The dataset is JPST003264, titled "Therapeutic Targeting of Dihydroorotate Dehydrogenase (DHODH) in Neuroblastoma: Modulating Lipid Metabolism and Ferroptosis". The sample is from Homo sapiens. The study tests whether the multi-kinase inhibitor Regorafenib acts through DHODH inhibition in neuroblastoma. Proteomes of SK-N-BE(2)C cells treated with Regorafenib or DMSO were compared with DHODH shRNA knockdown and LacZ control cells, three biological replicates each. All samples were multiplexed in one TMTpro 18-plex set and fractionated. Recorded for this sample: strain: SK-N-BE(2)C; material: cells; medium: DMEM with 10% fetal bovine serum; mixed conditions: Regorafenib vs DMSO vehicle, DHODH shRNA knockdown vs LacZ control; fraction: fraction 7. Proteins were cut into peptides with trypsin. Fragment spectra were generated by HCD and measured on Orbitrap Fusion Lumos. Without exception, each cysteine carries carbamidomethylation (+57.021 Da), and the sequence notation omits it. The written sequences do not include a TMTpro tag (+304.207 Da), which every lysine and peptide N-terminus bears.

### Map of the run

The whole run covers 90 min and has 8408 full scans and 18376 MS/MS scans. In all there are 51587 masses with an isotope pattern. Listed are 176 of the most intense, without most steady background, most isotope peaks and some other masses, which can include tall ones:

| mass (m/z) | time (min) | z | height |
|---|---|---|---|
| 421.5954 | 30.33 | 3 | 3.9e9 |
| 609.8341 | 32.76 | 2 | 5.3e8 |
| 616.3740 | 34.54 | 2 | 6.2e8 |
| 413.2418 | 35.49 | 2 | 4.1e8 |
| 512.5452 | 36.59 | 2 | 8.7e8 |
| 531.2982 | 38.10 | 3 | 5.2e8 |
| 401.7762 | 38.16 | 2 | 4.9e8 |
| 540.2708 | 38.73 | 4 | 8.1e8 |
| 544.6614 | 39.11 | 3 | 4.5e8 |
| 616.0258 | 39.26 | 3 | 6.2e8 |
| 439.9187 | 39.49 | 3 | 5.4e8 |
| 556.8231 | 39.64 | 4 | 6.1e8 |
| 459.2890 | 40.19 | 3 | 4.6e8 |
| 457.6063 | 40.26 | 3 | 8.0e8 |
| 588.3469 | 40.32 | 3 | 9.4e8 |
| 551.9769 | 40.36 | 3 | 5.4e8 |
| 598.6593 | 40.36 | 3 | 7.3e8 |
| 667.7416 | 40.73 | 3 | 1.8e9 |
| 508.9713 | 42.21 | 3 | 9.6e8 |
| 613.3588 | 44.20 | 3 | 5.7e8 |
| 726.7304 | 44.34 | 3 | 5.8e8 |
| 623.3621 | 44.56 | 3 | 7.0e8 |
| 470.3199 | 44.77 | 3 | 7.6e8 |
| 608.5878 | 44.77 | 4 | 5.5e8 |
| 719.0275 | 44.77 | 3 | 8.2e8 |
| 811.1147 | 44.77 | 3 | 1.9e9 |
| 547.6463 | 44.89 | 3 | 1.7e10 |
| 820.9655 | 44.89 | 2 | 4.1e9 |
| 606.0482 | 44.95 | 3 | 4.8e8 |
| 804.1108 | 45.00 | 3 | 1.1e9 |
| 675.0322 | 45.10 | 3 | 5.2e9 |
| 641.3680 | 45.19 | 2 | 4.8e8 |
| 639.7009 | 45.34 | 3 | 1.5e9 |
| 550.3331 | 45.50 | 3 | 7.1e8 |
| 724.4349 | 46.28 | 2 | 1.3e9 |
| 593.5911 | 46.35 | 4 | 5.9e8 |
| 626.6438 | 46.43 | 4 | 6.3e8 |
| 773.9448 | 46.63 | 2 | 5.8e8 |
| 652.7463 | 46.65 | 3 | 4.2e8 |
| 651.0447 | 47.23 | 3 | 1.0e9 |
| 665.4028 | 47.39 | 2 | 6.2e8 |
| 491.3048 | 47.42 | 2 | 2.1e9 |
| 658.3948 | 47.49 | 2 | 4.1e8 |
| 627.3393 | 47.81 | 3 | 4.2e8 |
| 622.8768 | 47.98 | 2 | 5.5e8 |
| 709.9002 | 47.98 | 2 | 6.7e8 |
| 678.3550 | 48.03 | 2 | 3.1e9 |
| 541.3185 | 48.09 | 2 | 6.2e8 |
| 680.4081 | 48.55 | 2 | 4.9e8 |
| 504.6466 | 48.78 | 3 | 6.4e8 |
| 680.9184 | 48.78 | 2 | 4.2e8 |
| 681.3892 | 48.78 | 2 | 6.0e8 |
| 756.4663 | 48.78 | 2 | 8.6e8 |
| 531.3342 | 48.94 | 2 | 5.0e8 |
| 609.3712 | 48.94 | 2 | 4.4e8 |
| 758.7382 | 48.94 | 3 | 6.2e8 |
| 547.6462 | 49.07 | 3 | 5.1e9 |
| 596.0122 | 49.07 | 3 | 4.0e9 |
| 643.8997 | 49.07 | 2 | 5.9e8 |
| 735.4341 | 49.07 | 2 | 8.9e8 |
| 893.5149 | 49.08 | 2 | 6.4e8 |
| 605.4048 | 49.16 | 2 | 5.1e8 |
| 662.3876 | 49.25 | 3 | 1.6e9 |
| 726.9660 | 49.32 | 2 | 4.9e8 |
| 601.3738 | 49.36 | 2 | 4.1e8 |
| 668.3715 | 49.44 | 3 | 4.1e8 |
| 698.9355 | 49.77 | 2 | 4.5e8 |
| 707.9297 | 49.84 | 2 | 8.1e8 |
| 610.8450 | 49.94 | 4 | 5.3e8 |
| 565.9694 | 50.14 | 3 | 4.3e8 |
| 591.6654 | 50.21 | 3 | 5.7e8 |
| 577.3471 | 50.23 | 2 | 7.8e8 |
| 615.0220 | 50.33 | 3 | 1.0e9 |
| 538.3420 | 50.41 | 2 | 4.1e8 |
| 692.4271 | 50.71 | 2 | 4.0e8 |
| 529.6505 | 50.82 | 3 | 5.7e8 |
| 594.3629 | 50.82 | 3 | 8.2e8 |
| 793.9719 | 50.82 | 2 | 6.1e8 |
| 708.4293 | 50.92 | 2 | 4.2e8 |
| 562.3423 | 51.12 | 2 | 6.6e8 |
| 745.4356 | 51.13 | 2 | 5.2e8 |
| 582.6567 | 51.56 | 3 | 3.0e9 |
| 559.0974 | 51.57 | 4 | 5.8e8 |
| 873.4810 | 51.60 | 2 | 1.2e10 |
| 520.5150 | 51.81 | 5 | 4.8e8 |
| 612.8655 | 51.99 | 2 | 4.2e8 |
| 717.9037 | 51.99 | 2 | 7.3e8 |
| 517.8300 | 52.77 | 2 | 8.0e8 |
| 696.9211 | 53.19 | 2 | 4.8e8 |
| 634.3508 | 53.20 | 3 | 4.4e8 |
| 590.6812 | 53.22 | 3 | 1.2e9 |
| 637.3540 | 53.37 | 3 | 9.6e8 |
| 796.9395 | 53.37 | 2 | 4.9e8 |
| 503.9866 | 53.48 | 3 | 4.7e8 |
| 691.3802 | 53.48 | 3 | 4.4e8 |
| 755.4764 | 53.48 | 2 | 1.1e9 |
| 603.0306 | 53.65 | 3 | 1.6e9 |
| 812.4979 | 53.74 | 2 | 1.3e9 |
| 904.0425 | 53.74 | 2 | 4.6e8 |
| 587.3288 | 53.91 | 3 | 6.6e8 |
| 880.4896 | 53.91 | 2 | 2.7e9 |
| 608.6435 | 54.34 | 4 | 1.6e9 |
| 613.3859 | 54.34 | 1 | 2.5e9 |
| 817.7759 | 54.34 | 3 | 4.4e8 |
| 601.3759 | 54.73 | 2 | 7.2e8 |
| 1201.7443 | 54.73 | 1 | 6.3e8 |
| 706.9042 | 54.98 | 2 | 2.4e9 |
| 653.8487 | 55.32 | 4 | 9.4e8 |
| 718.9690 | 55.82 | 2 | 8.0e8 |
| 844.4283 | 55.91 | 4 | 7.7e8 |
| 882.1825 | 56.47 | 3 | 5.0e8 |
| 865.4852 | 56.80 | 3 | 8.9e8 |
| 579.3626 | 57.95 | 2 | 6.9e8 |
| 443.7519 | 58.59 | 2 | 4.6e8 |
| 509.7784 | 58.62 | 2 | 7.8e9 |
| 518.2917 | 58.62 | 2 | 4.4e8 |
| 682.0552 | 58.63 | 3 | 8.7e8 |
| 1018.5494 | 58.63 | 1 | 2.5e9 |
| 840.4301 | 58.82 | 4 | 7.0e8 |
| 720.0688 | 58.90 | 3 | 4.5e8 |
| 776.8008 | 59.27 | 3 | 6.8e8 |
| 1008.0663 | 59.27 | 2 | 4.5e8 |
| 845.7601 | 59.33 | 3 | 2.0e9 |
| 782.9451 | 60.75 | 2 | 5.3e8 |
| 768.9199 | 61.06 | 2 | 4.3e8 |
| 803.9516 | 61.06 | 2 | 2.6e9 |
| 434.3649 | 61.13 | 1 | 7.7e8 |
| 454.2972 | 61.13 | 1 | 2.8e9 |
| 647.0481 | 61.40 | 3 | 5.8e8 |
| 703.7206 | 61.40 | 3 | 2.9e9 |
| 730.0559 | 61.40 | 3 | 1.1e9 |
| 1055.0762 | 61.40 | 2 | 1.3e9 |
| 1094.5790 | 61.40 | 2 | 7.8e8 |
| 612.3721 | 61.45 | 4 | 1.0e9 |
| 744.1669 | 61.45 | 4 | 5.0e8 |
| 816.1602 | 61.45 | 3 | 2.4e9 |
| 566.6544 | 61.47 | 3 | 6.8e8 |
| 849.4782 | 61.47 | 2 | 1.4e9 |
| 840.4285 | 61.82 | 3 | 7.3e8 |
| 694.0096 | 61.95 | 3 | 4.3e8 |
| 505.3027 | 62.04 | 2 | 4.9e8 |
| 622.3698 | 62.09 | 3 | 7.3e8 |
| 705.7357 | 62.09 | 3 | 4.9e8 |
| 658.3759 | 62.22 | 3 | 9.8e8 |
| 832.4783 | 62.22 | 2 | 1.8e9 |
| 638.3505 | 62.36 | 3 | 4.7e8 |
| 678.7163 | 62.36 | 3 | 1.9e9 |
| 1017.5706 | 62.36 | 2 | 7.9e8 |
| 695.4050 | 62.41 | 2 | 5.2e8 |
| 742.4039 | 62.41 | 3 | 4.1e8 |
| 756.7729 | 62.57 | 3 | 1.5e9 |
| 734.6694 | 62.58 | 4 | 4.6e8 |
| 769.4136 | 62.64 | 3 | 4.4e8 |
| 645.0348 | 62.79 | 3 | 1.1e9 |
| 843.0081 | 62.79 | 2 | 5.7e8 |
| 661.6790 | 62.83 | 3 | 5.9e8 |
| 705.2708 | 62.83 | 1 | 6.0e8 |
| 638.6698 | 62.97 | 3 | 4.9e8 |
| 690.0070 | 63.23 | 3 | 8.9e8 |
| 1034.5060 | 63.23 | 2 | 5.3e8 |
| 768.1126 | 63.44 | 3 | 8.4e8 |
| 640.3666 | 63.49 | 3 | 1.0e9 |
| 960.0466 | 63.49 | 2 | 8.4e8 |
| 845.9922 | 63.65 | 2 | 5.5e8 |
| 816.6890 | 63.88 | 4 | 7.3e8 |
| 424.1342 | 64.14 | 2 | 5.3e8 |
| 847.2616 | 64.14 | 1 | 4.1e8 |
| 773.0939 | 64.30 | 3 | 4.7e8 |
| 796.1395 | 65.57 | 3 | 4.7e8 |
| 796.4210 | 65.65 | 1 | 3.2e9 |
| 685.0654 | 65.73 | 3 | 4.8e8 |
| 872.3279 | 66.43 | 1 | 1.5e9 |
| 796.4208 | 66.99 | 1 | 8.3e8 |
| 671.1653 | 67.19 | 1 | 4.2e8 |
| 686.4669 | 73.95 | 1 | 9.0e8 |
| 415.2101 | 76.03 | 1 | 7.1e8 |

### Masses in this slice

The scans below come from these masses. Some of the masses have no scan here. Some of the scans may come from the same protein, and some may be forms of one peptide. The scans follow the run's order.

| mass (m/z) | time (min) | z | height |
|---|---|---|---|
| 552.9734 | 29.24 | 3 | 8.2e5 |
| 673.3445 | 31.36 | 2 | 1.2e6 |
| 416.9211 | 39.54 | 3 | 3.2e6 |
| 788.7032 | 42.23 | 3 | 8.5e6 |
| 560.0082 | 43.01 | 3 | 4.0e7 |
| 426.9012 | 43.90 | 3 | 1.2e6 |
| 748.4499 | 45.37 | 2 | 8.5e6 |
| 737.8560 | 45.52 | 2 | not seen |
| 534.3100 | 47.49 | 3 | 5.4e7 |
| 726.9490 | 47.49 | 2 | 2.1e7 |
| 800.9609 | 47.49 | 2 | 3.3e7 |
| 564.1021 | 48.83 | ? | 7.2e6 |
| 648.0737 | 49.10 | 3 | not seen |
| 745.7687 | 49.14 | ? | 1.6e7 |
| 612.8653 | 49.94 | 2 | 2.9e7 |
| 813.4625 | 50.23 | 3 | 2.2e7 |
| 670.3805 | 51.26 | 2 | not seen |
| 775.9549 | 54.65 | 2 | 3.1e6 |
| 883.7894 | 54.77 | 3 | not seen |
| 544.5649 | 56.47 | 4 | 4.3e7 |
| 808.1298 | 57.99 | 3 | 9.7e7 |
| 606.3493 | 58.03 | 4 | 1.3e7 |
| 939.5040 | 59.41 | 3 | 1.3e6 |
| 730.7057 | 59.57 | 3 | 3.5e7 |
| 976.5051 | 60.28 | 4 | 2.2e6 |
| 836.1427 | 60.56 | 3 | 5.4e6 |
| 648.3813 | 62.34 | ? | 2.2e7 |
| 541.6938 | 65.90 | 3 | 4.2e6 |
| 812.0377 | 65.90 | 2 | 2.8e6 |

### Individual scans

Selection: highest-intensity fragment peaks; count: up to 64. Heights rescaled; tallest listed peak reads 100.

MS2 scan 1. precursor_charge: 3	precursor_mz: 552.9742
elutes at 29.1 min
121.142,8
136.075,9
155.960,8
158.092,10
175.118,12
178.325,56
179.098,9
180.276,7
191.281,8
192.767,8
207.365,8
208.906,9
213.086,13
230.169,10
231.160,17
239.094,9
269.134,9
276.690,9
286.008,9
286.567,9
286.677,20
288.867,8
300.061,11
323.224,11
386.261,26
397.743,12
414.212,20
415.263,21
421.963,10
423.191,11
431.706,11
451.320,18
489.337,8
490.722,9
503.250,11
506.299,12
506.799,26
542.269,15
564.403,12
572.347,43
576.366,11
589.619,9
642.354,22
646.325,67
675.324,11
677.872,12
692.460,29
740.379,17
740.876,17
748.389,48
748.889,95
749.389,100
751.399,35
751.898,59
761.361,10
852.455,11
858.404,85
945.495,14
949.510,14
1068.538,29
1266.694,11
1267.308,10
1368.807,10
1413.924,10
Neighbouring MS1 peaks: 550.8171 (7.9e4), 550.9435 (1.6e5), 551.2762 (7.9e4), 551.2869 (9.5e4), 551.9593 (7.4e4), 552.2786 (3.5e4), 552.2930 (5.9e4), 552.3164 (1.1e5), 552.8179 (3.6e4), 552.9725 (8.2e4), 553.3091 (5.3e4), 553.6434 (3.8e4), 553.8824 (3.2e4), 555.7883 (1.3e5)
Annotated peaks:
ion	m/z
y1-NH3	158.092
y1	175.118
y4-NH3 2+	179.098
b1 2+	231.160
b2-NH3 2+	286.677
b6 2+	506.299
y6-NH3	542.269
b2-NH3	572.347
b9 2+	642.354
y7	646.325
b10 2+	677.872
y9	858.404
y11	1068.538
Proposed sequence: RQPLPDSGQAAGR, 99%
Protein: Ras-associating and dilute domain-containing protein (RADIL, Q96JH8)

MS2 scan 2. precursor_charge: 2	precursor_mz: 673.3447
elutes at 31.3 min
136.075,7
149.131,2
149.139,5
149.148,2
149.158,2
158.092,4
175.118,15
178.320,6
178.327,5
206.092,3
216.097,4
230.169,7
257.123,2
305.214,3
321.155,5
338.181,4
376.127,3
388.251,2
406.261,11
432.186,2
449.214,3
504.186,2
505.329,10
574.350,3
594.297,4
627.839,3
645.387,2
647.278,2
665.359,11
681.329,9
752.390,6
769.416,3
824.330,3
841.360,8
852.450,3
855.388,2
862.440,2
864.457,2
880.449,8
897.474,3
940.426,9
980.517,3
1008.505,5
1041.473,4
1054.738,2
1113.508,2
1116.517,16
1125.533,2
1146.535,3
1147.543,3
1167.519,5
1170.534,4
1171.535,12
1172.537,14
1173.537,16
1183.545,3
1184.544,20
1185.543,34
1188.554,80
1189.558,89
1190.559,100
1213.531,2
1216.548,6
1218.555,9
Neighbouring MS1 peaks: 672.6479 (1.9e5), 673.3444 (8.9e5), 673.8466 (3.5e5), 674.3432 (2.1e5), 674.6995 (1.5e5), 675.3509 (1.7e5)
Annotated peaks:
ion	m/z
immonium Y	136.075
y1-NH3	158.092
y1	175.118
cleaved tag	305.214
y2-NH3	321.155
y2	338.181
b1	406.261
y3-NH3	449.214
b2	505.329
y4	594.297
b3	665.359
y5	681.329
b4	752.390
y6-NH3	824.330
y6	841.360
a5	852.450
b5-H2O	862.440
b5	880.449
y7	940.426
a6	980.517
b6	1008.505
Proposed sequence: TVCSQQYR, 99%
Protein: Inverted formin-2 (INF2, Q27J81)

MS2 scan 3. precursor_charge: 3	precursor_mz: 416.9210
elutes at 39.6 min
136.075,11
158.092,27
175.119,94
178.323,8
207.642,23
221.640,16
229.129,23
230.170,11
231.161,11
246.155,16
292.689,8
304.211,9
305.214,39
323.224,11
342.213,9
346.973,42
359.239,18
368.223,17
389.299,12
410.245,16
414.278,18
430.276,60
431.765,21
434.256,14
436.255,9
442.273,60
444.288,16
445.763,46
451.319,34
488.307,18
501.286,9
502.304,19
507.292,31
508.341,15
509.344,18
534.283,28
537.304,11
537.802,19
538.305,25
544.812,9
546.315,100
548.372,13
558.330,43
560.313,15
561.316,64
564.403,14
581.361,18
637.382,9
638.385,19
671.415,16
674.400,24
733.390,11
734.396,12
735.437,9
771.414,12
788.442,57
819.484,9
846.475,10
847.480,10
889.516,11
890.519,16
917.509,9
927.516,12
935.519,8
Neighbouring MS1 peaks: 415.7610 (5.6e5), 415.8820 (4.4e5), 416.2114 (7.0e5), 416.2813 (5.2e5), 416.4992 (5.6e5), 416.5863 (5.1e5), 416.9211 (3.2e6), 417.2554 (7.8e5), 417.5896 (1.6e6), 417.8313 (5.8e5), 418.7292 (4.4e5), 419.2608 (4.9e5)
Annotated peaks:
ion	m/z
y1-NH3	158.092
y1	175.119
y2-NH3	229.129
b1 2+	231.161
y2	246.155
cleaved tag	305.214
y3-NH3	342.213
y3	359.239
b4 2+	410.245
y4	430.276
b5 2+	445.763
b6 2+	502.304
b2-NH3	558.330
y5	561.316
b3-NH3	671.415
y6	674.400
y7-NH3	771.414
y7	788.442
b4	819.484
b5	890.519
Proposed sequence: RNLMALAR, 99%
Protein: Synaptic vesicle membrane protein VAT-1 homolog (VAT1, Q99536)

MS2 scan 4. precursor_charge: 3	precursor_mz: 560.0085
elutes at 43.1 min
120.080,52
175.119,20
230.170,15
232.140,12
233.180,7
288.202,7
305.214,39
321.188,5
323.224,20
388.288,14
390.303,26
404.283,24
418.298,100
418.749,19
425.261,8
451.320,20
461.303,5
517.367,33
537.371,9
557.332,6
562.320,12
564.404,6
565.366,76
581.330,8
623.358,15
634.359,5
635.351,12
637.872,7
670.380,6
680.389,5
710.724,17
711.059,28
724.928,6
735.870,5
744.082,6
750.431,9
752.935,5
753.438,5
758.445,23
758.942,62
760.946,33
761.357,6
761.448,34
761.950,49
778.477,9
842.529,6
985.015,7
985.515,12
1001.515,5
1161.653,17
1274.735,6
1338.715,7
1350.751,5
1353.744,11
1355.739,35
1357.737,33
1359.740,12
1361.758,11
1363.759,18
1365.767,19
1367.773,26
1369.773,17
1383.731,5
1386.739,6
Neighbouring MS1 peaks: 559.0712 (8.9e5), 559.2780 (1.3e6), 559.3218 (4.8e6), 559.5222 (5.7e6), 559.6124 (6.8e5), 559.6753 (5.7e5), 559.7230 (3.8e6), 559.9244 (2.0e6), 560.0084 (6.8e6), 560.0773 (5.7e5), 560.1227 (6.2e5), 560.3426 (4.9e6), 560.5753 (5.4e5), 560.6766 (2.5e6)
Annotated peaks:
ion	m/z
cleaved tag	305.214
b1	404.283
y4 2+	418.749
y1	451.320
b2	517.367
b7 2+	557.332
y2	565.366
y7 2+	581.330
y8 2+	637.872
y3	680.389
b5	842.529
y7	1161.653
y8	1274.735
Proposed sequence: VIPLDRDNK, 99%
Protein: DNA damage-binding protein 1 (DDB1, Q16531)

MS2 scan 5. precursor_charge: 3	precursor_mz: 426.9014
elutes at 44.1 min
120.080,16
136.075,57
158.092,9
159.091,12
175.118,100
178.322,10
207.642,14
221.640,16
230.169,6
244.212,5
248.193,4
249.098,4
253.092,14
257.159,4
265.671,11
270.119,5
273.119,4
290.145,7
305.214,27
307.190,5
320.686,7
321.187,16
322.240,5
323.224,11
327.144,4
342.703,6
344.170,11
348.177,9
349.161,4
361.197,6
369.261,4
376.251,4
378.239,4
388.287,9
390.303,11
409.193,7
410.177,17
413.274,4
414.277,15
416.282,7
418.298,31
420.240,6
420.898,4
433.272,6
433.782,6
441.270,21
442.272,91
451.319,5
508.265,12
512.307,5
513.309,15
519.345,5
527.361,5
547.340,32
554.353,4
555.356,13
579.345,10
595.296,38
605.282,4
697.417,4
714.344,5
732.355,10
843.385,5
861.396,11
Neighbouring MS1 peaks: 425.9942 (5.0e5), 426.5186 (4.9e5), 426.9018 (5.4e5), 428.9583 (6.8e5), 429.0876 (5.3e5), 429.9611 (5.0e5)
Annotated peaks:
ion	m/z
immonium F	120.080
y1-NH3	158.092
immonium W	159.091
y1	175.118
cleaved tag	305.214
b3 2+	342.703
y2-NH3	344.170
y2	361.197
a1	390.303
b1	418.298
precursor-H2O 3+	420.898
y3	508.265
a2	519.345
b2	547.340
y4	595.296
y5-H2O	714.344
y5	732.355
y6-H2O	843.385
y6	861.396
Proposed sequence: IEHSFWR, 99%
Protein: DNA damage-binding protein 1 (DDB1, Q16531)

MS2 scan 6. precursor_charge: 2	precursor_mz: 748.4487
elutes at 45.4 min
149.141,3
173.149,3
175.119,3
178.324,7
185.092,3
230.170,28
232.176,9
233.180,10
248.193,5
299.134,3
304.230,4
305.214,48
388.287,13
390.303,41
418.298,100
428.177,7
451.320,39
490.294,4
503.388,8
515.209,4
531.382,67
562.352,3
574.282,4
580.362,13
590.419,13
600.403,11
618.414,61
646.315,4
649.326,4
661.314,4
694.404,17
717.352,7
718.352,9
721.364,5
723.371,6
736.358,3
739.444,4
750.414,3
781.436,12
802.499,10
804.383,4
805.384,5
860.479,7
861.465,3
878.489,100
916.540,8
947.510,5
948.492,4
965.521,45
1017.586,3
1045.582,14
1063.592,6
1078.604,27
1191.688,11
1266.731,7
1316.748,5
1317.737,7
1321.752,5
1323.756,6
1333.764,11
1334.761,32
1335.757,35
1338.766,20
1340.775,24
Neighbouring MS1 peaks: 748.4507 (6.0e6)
Annotated peaks:
ion	m/z
SP internal	185.092
PSN internal	299.134
cleaved tag	305.214
a1	390.303
b1	418.298
PSNE internal	428.177
y1	451.320
a2	503.388
b2	531.382
y2-H2O	562.352
y2	580.362
a3	590.419
b3-H2O	600.403
b3	618.414
y3	694.404
precursor-H2O 2+	739.444
y4	781.436
b5	802.499
y5-H2O	860.479
y5-NH3	861.465
y5	878.489
b6	916.540
y6-H2O	947.510
y6-NH3	948.492
y6	965.521
a7	1017.586
b7	1045.582
y7	1078.604
Proposed sequence: LLSPSNEK, 99%
Protein: Ubiquitin carboxyl-terminal hydrolase 10 (USP10, Q14694)

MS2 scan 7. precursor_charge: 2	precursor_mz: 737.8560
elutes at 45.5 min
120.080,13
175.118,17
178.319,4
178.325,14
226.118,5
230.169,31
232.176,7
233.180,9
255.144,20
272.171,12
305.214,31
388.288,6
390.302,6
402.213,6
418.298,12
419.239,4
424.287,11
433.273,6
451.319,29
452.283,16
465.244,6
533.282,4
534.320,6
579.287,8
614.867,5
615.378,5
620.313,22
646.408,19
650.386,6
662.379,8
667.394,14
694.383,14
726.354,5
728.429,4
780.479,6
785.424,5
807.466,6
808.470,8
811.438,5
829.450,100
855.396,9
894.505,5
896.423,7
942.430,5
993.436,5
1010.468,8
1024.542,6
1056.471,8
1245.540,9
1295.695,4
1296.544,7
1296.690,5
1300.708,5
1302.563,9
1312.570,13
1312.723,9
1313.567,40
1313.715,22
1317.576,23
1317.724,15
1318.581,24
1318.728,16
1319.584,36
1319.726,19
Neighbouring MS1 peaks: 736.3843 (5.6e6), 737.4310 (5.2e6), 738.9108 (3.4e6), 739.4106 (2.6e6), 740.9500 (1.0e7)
Annotated peaks:
ion	m/z
immonium F	120.080
y1	175.118
y2-NH3	255.144
y2	272.171
cleaved tag	305.214
y3-NH3	402.213
y3	419.239
b1	465.244
y4	533.282
b2	579.287
y5	620.313
b3	726.354
b4	855.396
y7	896.423
b5	942.430
y8-NH3	993.436
y8	1010.468
b6	1056.471
Proposed sequence: CNFESNFPR, 99%
Protein: Chromosome alignment-maintaining phosphoprotein 1 (CHAMP1, Q96JM3)

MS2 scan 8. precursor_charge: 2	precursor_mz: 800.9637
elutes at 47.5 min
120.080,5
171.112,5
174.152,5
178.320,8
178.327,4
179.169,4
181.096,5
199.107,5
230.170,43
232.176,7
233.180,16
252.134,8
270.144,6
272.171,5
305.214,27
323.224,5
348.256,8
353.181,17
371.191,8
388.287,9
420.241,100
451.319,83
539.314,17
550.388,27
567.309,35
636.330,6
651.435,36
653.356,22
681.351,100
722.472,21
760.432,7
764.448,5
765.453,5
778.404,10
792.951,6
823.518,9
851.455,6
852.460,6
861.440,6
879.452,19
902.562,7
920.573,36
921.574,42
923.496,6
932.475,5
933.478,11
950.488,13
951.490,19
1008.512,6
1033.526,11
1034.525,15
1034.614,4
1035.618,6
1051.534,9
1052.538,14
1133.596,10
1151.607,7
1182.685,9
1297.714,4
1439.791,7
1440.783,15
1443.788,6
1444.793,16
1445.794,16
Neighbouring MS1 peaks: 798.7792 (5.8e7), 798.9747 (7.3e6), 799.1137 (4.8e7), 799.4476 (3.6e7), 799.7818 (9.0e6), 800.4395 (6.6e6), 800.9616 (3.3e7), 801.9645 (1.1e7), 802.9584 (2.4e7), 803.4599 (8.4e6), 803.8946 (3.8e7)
Annotated peaks:
ion	m/z
immonium F	120.080
PT-CO internal	171.112
PT-H2O internal	181.096
PT internal	199.107
PTA-H2O internal	252.134
PTA internal	270.144
cleaved tag	305.214
PTAT internal	371.191
b1	420.241
y1	451.319
a2	539.314
y2	550.388
b2	567.309
y3	651.435
a3	653.356
b3	681.351
y4	722.472
b4	778.404
y5	823.518
a5	851.455
a5 iso1	852.460
b5-H2O	861.440
b5	879.452
y6-H2O	902.562
y6	920.573
y6 iso1	921.574
b6-H2O	932.475
b6	950.488
b7-H2O	1033.526
y7	1034.614
b7	1051.534
Proposed sequence: DFNPTATVK, 99%
Protein: Hexokinase-1 (HK1, P19367)

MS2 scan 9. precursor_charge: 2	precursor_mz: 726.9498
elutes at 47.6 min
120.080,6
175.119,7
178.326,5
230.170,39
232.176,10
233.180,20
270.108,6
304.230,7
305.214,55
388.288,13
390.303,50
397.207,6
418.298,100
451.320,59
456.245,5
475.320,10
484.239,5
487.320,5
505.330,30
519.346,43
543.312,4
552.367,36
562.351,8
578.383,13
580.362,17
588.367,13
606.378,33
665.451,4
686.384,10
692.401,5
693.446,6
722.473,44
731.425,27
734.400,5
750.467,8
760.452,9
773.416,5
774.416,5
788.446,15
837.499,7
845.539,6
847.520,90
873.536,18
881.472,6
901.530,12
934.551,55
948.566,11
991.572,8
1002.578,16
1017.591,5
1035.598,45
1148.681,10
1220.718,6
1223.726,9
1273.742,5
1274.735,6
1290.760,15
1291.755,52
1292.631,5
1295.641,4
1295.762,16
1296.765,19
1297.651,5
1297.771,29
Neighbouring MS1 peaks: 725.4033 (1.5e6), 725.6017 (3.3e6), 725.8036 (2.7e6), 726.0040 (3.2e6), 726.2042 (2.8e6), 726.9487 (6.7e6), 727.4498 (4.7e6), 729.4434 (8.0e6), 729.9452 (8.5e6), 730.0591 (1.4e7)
Annotated peaks:
ion	m/z
PDG internal	270.108
cleaved tag	305.214
a1	390.303
b1	418.298
y1	451.320
PDGIT internal	484.239
b2	519.346
y2	552.367
y3	665.451
y4	722.473
b4	731.425
a5	760.452
b5	788.446
y5	837.499
a6	873.536
b6	901.530
y6	934.551
b7	1002.578
y7-H2O	1017.591
y7	1035.598
Proposed sequence: ITPDGITK, 99%
Protein: Ubiquitin carboxyl-terminal hydrolase 10 (USP10, Q14694)

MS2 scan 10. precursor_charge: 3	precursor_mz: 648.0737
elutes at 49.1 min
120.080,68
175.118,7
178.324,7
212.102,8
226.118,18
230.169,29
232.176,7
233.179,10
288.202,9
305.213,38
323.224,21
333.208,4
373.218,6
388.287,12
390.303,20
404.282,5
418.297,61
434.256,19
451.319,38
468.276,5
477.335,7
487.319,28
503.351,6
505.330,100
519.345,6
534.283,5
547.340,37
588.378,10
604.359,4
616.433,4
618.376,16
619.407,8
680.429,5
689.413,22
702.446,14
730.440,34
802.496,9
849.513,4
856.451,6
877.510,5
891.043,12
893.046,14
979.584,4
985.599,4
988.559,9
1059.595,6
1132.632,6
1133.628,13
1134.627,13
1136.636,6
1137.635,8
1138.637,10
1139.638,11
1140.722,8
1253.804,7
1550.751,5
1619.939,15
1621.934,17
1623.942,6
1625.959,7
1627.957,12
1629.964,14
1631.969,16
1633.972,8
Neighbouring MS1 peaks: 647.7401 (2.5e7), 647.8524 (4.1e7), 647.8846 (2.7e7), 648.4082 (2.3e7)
Annotated peaks:
ion	m/z
cleaved tag	305.213
a1	390.303
b1	418.297
y1	451.319
a2	519.345
b2	547.340
b3	618.376
b4	689.413
b5	802.496
b7	988.559
b8	1059.595
y5	1140.722
y6	1253.804
Proposed sequence: LEAALGEAKK, 99%
Protein: Prelamin-A/C (LMNA, P02545)

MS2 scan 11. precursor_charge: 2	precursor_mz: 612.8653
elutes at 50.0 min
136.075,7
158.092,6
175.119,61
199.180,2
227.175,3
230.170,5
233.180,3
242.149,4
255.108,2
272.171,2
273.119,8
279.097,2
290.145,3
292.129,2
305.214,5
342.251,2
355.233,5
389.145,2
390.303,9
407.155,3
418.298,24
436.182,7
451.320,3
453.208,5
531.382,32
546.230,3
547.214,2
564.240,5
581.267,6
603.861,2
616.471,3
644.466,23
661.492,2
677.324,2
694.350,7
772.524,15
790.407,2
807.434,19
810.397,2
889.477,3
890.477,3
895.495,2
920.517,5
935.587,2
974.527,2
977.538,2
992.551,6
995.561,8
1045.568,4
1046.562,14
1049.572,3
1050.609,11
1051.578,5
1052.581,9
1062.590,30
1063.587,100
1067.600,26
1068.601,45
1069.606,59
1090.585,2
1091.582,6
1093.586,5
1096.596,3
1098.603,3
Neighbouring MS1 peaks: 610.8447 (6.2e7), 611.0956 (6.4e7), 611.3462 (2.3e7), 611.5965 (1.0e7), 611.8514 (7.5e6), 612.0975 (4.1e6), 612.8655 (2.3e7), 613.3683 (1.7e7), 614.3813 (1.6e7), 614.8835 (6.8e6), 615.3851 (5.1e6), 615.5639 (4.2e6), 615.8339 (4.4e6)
Annotated peaks:
ion	m/z
immonium Y	136.075
y1-NH3	158.092
y1	175.119
y2-NH3	273.119
y2	290.145
cleaved tag	305.214
LIQ internal	355.233
a1	390.303
QYD internal	407.155
b1	418.298
y3-NH3	436.182
y3	453.208
b2	531.382
y4-NH3	564.240
y4	581.267
precursor-H2O 2+	603.861
a3	616.471
b3	644.466
y5-NH3	677.324
y5	694.350
b4	772.524
y6-NH3	790.407
y6	807.434
b5	935.587
b6	1050.609
Proposed sequence: ILIQYDR, 99%
Protein: Small ribosomal subunit protein uS9 (RPS16, P62249)

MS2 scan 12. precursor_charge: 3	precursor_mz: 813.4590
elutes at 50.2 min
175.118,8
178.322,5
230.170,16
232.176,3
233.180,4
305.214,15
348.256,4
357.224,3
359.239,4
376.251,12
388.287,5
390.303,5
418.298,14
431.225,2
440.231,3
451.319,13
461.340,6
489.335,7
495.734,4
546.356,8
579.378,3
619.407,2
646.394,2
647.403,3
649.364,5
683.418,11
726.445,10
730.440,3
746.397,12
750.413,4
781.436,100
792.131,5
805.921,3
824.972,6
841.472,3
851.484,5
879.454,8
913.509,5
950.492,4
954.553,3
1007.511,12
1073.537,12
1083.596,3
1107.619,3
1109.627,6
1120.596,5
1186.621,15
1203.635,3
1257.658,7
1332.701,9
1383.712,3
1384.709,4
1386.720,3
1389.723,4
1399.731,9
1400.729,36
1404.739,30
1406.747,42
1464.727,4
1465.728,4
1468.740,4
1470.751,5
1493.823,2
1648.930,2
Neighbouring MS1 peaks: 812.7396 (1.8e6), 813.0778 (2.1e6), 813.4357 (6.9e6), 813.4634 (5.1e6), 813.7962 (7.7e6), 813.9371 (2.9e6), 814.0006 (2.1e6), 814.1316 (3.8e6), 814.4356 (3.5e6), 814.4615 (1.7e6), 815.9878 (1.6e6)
Annotated peaks:
ion	m/z
cleaved tag	305.214
a1	390.303
b1	418.298
y1	451.319
b2	546.356
y2	579.378
a3	619.407
b3	647.403
y3	726.445
b4-CH4SO	730.440
precursor-CH4SO 3+	792.131
y4	841.472
y5	954.553
y6	1083.596
b9-CH4SO	1648.930
Proposed sequence: LQTM[+15.9949]KEELDFQK, 90%
Protein: Prelamin-A/C (LMNA, P02545)

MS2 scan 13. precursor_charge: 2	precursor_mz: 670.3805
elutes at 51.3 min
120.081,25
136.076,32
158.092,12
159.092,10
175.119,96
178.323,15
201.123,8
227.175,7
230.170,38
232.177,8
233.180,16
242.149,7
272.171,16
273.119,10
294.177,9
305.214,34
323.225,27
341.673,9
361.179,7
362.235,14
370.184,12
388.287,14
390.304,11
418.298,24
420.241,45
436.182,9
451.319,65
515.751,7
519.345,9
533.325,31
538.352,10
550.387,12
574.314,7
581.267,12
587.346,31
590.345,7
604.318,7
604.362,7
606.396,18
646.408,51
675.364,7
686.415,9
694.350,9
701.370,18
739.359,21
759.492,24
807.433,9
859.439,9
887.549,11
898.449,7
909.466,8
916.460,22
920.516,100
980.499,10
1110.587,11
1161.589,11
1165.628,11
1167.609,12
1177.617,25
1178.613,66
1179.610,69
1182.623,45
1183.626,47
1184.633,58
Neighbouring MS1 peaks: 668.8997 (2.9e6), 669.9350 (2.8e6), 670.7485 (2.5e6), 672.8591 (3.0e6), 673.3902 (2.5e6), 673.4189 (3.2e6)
Relative to scan 11, the neutral mass is about 115.03 Da heavier. Recurring here: that scan's y1, y4, y5 and y6. Moved by the same mass: scan 11's b1 to 533.325 (b2 here), b2 to 646.408 (b3 here), b3 to 759.492 (b4 here), b4 to 887.549 (b5 here).
Annotated peaks:
ion	m/z
immonium Y	136.076
y1-NH3	158.092
y1	175.119
y2-NH3	273.119
cleaved tag	305.214
b1	420.241
y3-NH3	436.182
b2	533.325
y4	581.267
b3	646.408
y5	694.350
b4	759.492
y6	807.433
b5	887.549
y7	920.516
Proposed sequence: DILIQYDR, 99%
Protein: Small ribosomal subunit protein uS9 (RPS16, P62249)

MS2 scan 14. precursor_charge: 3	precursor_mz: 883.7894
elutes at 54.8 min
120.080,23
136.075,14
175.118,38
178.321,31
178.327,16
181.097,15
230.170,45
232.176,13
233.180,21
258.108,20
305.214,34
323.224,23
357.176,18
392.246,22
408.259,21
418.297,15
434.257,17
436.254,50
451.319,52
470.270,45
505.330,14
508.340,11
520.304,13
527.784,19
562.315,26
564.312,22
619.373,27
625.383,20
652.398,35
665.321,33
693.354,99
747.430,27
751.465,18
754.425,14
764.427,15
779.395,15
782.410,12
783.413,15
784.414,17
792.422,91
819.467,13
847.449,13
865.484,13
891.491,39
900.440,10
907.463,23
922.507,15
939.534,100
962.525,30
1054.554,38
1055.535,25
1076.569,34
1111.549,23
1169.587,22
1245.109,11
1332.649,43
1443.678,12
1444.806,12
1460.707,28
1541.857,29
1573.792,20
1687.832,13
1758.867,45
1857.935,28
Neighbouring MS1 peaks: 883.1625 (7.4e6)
Annotated peaks:
ion	m/z
immonium Y	136.075
y1	175.118
QE internal	258.108
cleaved tag	305.214
QEV internal	357.176
a1	408.259
b1	436.254
y6 2+	470.270
y7 2+	527.784
b2	564.312
b3	693.354
a4	764.427
b4	792.422
y5-NH3	865.484
b5	891.491
y6-NH3	922.507
y6	939.534
b6	962.525
y7	1054.554
b7	1076.569
y8	1169.587
y9	1332.649
y10-NH3	1443.678
y10	1460.707
y11	1573.792
y12	1687.832
y13	1758.867
y14	1857.935
Proposed sequence: MQEVVANLQYDDGSGMKR, 99%
Protein: DNA damage-binding protein 1 (DDB1, Q16531)

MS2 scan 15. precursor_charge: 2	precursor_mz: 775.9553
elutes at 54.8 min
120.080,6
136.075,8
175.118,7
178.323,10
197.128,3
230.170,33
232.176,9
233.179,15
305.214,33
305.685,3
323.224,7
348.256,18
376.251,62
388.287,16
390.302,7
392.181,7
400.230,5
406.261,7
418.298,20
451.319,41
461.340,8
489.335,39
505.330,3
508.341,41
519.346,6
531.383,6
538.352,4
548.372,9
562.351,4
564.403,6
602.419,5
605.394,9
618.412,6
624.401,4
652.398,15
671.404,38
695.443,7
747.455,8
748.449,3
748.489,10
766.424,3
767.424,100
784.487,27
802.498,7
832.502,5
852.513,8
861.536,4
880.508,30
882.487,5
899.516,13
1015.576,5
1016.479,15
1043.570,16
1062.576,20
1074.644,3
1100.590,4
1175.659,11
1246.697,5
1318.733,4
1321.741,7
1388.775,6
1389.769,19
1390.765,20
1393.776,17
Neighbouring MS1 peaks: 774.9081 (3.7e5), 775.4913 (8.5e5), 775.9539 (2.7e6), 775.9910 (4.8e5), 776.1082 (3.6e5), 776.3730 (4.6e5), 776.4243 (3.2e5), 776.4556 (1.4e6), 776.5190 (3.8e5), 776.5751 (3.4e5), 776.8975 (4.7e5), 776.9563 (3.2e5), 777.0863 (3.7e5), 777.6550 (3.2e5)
Annotated peaks:
ion	m/z
immonium Y	136.075
cleaved tag	305.214
a1	348.256
b1	376.251
IYD internal	392.181
y1	451.319
a2	461.340
b2	489.335
y2	508.341
a3	624.401
b3	652.398
y3	671.404
b4	767.424
y4	784.487
a5	852.513
b5	880.508
y5-NH3	882.487
y5	899.516
a6	1015.576
b6	1043.570
y6	1062.576
b7	1100.590
y7	1175.659
Proposed sequence: AIYDIYGK, 99%
Protein: DnaJ homolog subfamily C member 11 (DNAJC11, Q9NVH1)

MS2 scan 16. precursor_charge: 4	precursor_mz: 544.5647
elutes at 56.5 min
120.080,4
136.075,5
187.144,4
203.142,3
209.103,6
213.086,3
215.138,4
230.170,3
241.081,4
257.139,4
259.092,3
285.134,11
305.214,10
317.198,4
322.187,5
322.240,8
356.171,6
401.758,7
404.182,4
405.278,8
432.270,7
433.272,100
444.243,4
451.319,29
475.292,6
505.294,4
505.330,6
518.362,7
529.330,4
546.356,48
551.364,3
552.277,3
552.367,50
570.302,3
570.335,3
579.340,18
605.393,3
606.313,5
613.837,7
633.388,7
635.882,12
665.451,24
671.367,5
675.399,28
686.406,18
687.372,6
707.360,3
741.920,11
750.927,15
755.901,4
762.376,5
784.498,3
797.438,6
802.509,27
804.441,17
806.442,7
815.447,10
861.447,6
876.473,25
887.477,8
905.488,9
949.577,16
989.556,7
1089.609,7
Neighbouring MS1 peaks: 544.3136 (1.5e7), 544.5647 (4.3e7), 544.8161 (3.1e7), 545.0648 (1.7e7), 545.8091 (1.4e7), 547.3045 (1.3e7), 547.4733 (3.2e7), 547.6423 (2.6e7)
Annotated peaks:
ion	m/z
immonium F	120.080
TL-CO internal	187.144
AH internal	209.103
TL internal	215.138
EE-H2O internal	241.081
HF-CO internal	257.139
EE internal	259.092
HF internal	285.134
cleaved tag	305.214
y5 3+	317.198
LAH internal	322.187
AHF internal	356.171
y4 2+	401.758
a1	405.278
b1	433.272
y1	451.319
y5 2+	475.292
a2	518.362
b2-NH3	529.330
b2	546.356
y2	552.367
y7-H2O 2+	570.335
y7 2+	579.340
b8 2+	613.837
y8 2+	635.882
y3	665.451
b3	675.399
y9 2+	686.406
b9 2+	687.372
y10-H2O 2+	741.920
y10 2+	750.927
b10 2+	755.901
y4-H2O	784.498
y4	802.509
b4	804.441
y11-H2O 2+	806.442
y11 2+	815.447
b5-H2O	887.477
b5	905.488
y5	949.577
b7	1089.609
Proposed sequence: QIEETLAHFHLTK, 99%
Protein: Hexokinase-1 (HK1, P19367)

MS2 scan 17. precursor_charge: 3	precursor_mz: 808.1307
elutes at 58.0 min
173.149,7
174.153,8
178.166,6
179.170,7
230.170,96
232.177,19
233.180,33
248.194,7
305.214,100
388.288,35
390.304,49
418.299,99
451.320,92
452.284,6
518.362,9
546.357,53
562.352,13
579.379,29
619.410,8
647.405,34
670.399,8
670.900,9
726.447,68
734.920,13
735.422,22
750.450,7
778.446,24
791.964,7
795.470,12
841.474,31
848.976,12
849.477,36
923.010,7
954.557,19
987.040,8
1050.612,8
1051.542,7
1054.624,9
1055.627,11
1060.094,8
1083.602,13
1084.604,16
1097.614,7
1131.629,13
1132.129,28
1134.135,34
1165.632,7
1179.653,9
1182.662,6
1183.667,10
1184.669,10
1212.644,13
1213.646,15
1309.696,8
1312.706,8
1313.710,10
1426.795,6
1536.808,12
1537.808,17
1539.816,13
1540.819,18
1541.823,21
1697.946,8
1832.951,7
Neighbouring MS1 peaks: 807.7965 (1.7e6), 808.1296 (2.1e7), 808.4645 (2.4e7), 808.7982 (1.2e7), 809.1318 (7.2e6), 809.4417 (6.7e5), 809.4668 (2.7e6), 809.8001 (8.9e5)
Against scan 12, this peptide measures about 15.98 Da lighter. The peaks in common include scan 12's b2, b3, y1, y2, y3, y4, y5 and y6.
Annotated peaks:
ion	m/z
cleaved tag	305.214
a1	390.304
b1	418.299
y1	451.320
a2	518.362
b2	546.357
y2-NH3	562.352
y2	579.379
a3	619.410
b3	647.405
b6 2+	670.399
b6 2+ iso1	670.900
y3	726.447
b7 2+	734.920
b7 2+ iso1	735.422
a4	750.450
b4	778.446
y4	841.474
b9 2+	848.976
y5	954.557
y6	1083.602
y6 iso1	1084.604
y7	1212.644
y7 iso1	1213.646
Proposed sequence: LQTMKEELDFQK, 99%
Protein: Prelamin-A/C (LMNA, P02545)

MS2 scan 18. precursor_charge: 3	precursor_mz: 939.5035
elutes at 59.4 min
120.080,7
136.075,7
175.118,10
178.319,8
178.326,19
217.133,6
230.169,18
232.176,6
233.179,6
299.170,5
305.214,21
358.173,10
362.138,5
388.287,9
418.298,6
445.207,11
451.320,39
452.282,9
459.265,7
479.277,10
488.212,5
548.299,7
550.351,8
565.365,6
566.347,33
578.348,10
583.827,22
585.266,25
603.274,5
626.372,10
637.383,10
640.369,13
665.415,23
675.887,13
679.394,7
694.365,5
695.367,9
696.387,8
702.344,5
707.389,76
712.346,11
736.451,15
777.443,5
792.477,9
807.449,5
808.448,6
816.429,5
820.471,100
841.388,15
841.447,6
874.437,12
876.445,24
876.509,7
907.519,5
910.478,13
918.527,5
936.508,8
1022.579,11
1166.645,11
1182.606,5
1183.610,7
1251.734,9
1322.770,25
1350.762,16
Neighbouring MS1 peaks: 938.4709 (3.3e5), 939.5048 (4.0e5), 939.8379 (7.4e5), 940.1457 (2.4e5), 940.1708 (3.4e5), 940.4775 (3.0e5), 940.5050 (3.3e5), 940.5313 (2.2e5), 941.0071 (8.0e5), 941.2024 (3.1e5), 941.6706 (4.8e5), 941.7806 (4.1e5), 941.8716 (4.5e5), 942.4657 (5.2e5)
Annotated peaks:
ion	m/z
immonium Y	136.075
QAV internal	299.170
cleaved tag	305.214
PPY internal	358.173
PPYS internal	445.207
y1	451.320
b2	479.277
a3	550.351
y2	566.347
b3	578.348
PPYSGT internal	603.274
y3	665.415
a4	679.394
b4	707.389
y4	736.451
a5	792.477
b5	820.471
y7	1022.579
y8	1182.606
y8 iso1	1183.610
Proposed sequence: SSVELPPYSGTVLCGTQAVDK, 99%
Protein: Ubiquitin carboxyl-terminal hydrolase 10 (USP10, Q14694)

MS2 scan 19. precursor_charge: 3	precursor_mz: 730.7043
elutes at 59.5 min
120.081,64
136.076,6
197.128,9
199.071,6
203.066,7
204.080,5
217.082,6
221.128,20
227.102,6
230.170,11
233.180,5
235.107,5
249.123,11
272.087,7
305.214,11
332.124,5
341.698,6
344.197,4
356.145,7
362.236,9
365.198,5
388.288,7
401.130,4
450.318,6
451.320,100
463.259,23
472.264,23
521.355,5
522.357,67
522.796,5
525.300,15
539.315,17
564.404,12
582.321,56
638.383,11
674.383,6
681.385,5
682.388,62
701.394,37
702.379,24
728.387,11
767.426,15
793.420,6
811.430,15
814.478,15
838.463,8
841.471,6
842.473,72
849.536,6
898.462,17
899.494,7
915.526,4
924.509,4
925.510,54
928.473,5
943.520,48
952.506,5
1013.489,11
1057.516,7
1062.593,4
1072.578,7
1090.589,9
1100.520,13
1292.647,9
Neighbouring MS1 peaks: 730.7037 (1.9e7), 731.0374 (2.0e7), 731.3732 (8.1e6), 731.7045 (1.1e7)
Annotated peaks:
ion	m/z
immonium F	120.081
immonium Y	136.076
SE-H2O internal	199.071
SD internal	203.066
SE internal	217.082
TF-CO internal	221.128
FS internal	235.107
TF internal	249.123
cleaved tag	305.214
y3 2+	341.698
b1	362.236
y1	451.320
y2	522.357
b2	525.300
b3	582.321
y3	682.388
y4-H2O	793.420
y4	811.430
a5	814.478
b5	842.473
y5	898.462
a6	915.526
b6-H2O	925.510
b6	943.520
y6	1013.489
a7	1062.593
b7-H2O	1072.578
b7	1090.589
y7	1100.520
b9	1292.647
Proposed sequence: GYGFITFSDSECAK, 99%
Protein: RNA-binding protein 39 (RBM39, Q14498)

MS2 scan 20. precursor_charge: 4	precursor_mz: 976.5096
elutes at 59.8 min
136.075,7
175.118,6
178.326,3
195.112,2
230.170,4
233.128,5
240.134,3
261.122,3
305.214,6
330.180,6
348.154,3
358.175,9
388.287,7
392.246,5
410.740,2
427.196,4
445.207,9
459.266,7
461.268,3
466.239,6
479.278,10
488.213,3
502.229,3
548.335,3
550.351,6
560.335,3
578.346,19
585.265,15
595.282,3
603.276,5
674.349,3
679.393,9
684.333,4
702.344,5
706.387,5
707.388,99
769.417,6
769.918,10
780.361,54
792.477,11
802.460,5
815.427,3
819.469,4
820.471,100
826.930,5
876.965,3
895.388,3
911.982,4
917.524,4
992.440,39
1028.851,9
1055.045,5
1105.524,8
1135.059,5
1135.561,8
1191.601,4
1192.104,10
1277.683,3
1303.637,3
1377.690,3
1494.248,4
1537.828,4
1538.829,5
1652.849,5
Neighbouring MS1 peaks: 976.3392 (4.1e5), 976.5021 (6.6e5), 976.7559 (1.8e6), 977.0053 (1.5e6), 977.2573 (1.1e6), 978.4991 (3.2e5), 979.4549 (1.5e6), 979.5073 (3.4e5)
Compared with scan 18, this peptide measures about 1086.52 Da heavier. The peaks in common include that scan's b2, b3, b4 and b5. Moved by the same mass: that scan's y1 to 1537.828 (y10 here), y2 to 1652.849 (y11 here).
Annotated peaks:
ion	m/z
immonium Y	136.075
y1	175.118
PP internal	195.112
PY-CO internal	233.128
PY internal	261.122
cleaved tag	305.214
PYS internal	348.154
PPY internal	358.175
b1	392.246
PPYS internal	445.207
b2-H2O	461.268
y3	466.239
b2	479.278
y8-NH3 2+	488.213
PPYSG internal	502.229
DK internal	548.335
a3	550.351
b3-H2O	560.335
b3	578.346
y4	595.282
PPYSGT internal	603.276
a4	679.393
b4	707.388
y10 2+	769.417
y10 2+ iso1	769.918
y6	780.361
a5	792.477
b5-H2O	802.460
b5	820.471
y11 2+	826.930
y7	895.388
y13 2+	911.982
b6	917.524
y8	992.440
y16 2+	1055.045
y9	1105.524
y17 2+	1135.059
y17 2+ iso1	1135.561
y18 2+	1191.601
y18 2+ iso1	1192.104
y10	1537.828
y10 iso1	1538.829
y11	1652.849
Proposed sequence: SSVELPPYSGTVLCGTQAVDKLPDGQEYQR, 99%
Protein: Ubiquitin carboxyl-terminal hydrolase 10 (USP10, Q14694)

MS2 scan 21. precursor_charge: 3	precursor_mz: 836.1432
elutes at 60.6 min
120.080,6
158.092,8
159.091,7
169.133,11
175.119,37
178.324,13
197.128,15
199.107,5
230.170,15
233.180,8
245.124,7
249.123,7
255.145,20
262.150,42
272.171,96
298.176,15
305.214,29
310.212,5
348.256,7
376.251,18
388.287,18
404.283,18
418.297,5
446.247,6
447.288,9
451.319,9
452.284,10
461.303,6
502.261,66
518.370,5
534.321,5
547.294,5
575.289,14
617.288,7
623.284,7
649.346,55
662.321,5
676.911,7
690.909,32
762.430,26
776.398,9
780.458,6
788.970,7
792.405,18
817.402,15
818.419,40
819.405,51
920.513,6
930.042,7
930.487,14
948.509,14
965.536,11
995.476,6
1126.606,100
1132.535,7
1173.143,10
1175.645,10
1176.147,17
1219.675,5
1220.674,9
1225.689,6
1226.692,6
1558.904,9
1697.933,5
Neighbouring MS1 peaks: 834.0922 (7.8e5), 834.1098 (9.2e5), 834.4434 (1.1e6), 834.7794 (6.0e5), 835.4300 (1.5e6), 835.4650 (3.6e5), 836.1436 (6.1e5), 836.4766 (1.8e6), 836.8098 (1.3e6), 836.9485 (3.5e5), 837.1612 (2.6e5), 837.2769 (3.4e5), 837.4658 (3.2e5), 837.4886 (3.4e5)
Annotated peaks:
ion	m/z
y1-NH3	158.092
immonium W	159.091
PV-CO internal	169.133
y1	175.119
PV internal	197.128
y2-NH3	255.145
y2	272.171
cleaved tag	305.214
PVL internal	310.212
a1	348.256
b1	376.251
b2	447.288
y4	502.261
b3	534.321
y5	617.288
b4	649.346
b7 2+	690.909
b5	762.430
b9-NH3 2+	780.458
b9 2+	788.970
y7	817.402
a6	920.513
y8	930.487
b6	948.509
y10	1126.606
y11	1558.904
Proposed sequence: AASDIWKPVLSIDTEPR, 99%
Protein: Chromosome alignment-maintaining phosphoprotein 1 (CHAMP1, Q96JM3)

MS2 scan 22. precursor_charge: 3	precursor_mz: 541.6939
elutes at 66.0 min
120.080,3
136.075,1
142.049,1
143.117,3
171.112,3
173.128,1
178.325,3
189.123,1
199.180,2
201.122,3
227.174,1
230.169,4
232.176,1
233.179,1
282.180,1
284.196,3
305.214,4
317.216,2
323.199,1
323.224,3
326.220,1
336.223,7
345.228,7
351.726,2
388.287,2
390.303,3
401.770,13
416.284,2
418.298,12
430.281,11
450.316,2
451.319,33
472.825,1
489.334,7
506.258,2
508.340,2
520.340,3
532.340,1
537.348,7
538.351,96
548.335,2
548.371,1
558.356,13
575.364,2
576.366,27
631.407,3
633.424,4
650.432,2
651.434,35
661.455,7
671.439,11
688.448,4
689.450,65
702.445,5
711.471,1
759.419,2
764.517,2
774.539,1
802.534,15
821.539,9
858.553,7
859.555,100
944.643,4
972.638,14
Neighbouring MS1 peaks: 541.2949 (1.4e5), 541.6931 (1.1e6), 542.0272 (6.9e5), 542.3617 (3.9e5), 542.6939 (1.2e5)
Annotated peaks:
ion	m/z
LG-CO internal	143.117
LG internal	171.112
SL-CO internal	173.128
LL-CO internal	199.180
SL internal	201.122
LL internal	227.174
LLG internal	284.196
cleaved tag	305.214
y3-H2O 2+	317.216
y3 2+	326.220
a1	390.303
b1	418.298
y1	451.319
b2	489.334
y2-H2O	520.340
y2	538.351
a3	548.371
b3-H2O	558.356
b3	576.366
y3-H2O	633.424
y3	651.434
a4	661.455
b4-H2O	671.439
b4	689.450
y4	764.517
a5	774.539
b5	802.534
y5	821.539
b6	859.555
a7	944.643
b7	972.638
Proposed sequence: IASLLGLLSK, 99%
Protein: Integrator complex subunit 4 (INTS4, Q96HW7)

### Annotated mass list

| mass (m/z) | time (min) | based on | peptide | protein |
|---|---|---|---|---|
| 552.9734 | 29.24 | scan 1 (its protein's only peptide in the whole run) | RQPLPDSGQAAGR | RADIL (rests on one peptide) |
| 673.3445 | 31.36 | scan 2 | TVCSQQYR | INF2 |
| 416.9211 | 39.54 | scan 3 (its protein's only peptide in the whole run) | RNLMALAR | VAT1 (rests on one peptide) |
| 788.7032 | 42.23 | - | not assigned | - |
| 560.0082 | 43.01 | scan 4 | VIPLDRDNK | DDB1 |
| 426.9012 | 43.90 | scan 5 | IEHSFWR | DDB1 |
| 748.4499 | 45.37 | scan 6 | LLSPSNEK | USP10 |
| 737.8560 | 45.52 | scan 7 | CNFESNFPR | CHAMP1 |
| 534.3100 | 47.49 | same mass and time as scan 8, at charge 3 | DFNPTATVK | HK1 |
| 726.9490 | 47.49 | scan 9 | ITPDGITK | USP10 |
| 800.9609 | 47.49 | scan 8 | DFNPTATVK | HK1 |
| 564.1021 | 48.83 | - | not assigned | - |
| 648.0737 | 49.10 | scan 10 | LEAALGEAKK | LMNA |
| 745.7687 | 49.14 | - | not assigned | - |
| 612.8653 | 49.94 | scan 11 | ILIQYDR | RPS16 |
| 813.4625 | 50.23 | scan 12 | LQTM[+15.9949]KEELDFQK | LMNA |
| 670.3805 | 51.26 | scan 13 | DILIQYDR | RPS16 |
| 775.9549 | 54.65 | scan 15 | AIYDIYGK | DNAJC11 |
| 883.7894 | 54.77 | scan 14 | MQEVVANLQYDDGSGMKR | DDB1 |
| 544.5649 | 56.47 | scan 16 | QIEETLAHFHLTK | HK1 |
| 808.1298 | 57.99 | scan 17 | LQTMKEELDFQK | LMNA |
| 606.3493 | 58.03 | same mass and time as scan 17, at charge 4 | LQTMKEELDFQK | LMNA |
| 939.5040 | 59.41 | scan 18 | SSVELPPYSGTVLCGTQAVDK | USP10 |
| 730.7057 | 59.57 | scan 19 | GYGFITFSDSECAK | RBM39 |
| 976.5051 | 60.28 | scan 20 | SSVELPPYSGTVLCGTQAVDKLPDGQEYQR | USP10 |
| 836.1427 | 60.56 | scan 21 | AASDIWKPVLSIDTEPR | CHAMP1 |
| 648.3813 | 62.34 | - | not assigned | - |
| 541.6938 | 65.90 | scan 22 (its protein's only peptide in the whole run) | IASLLGLLSK | INTS4 (rests on one peptide) |
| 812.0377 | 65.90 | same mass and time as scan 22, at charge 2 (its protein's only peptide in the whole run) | IASLLGLLSK | INTS4 (rests on one peptide) |

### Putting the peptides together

- Scans 4, 5 and 14: 3 peptides of DNA damage-binding protein 1 (DDB1, Q16531). These scans cover residues 142-150, 1068-1074 and 1105-1122 of its 1140 residues.
- Scans 6, 9, 18 and 20: 4 peptides of Ubiquitin carboxyl-terminal hydrolase 10 (USP10, Q14694). These scans cover residues 27-56, 99-106 and 545-552 of its 798 residues.
- Scans 7 and 21: 2 peptides of Chromosome alignment-maintaining phosphoprotein 1 (CHAMP1, Q96JM3). These scans cover residues 510-526 and 770-778 of its 812 residues.
- Scans 8 and 16: 2 peptides of Hexokinase-1 (HK1, P19367). These scans cover residues 54-62 and 469-481 of its 917 residues.
- Scans 10, 12 and 17: 2 peptides of Prelamin-A/C (LMNA, P02545). These scans cover residues 172-181 and 197-208 of its 664 residues.
- Scans 11 and 13: 2 peptides of Small ribosomal subunit protein uS9 (RPS16, P62249). These scans cover residues 110-117 of its 146 residues.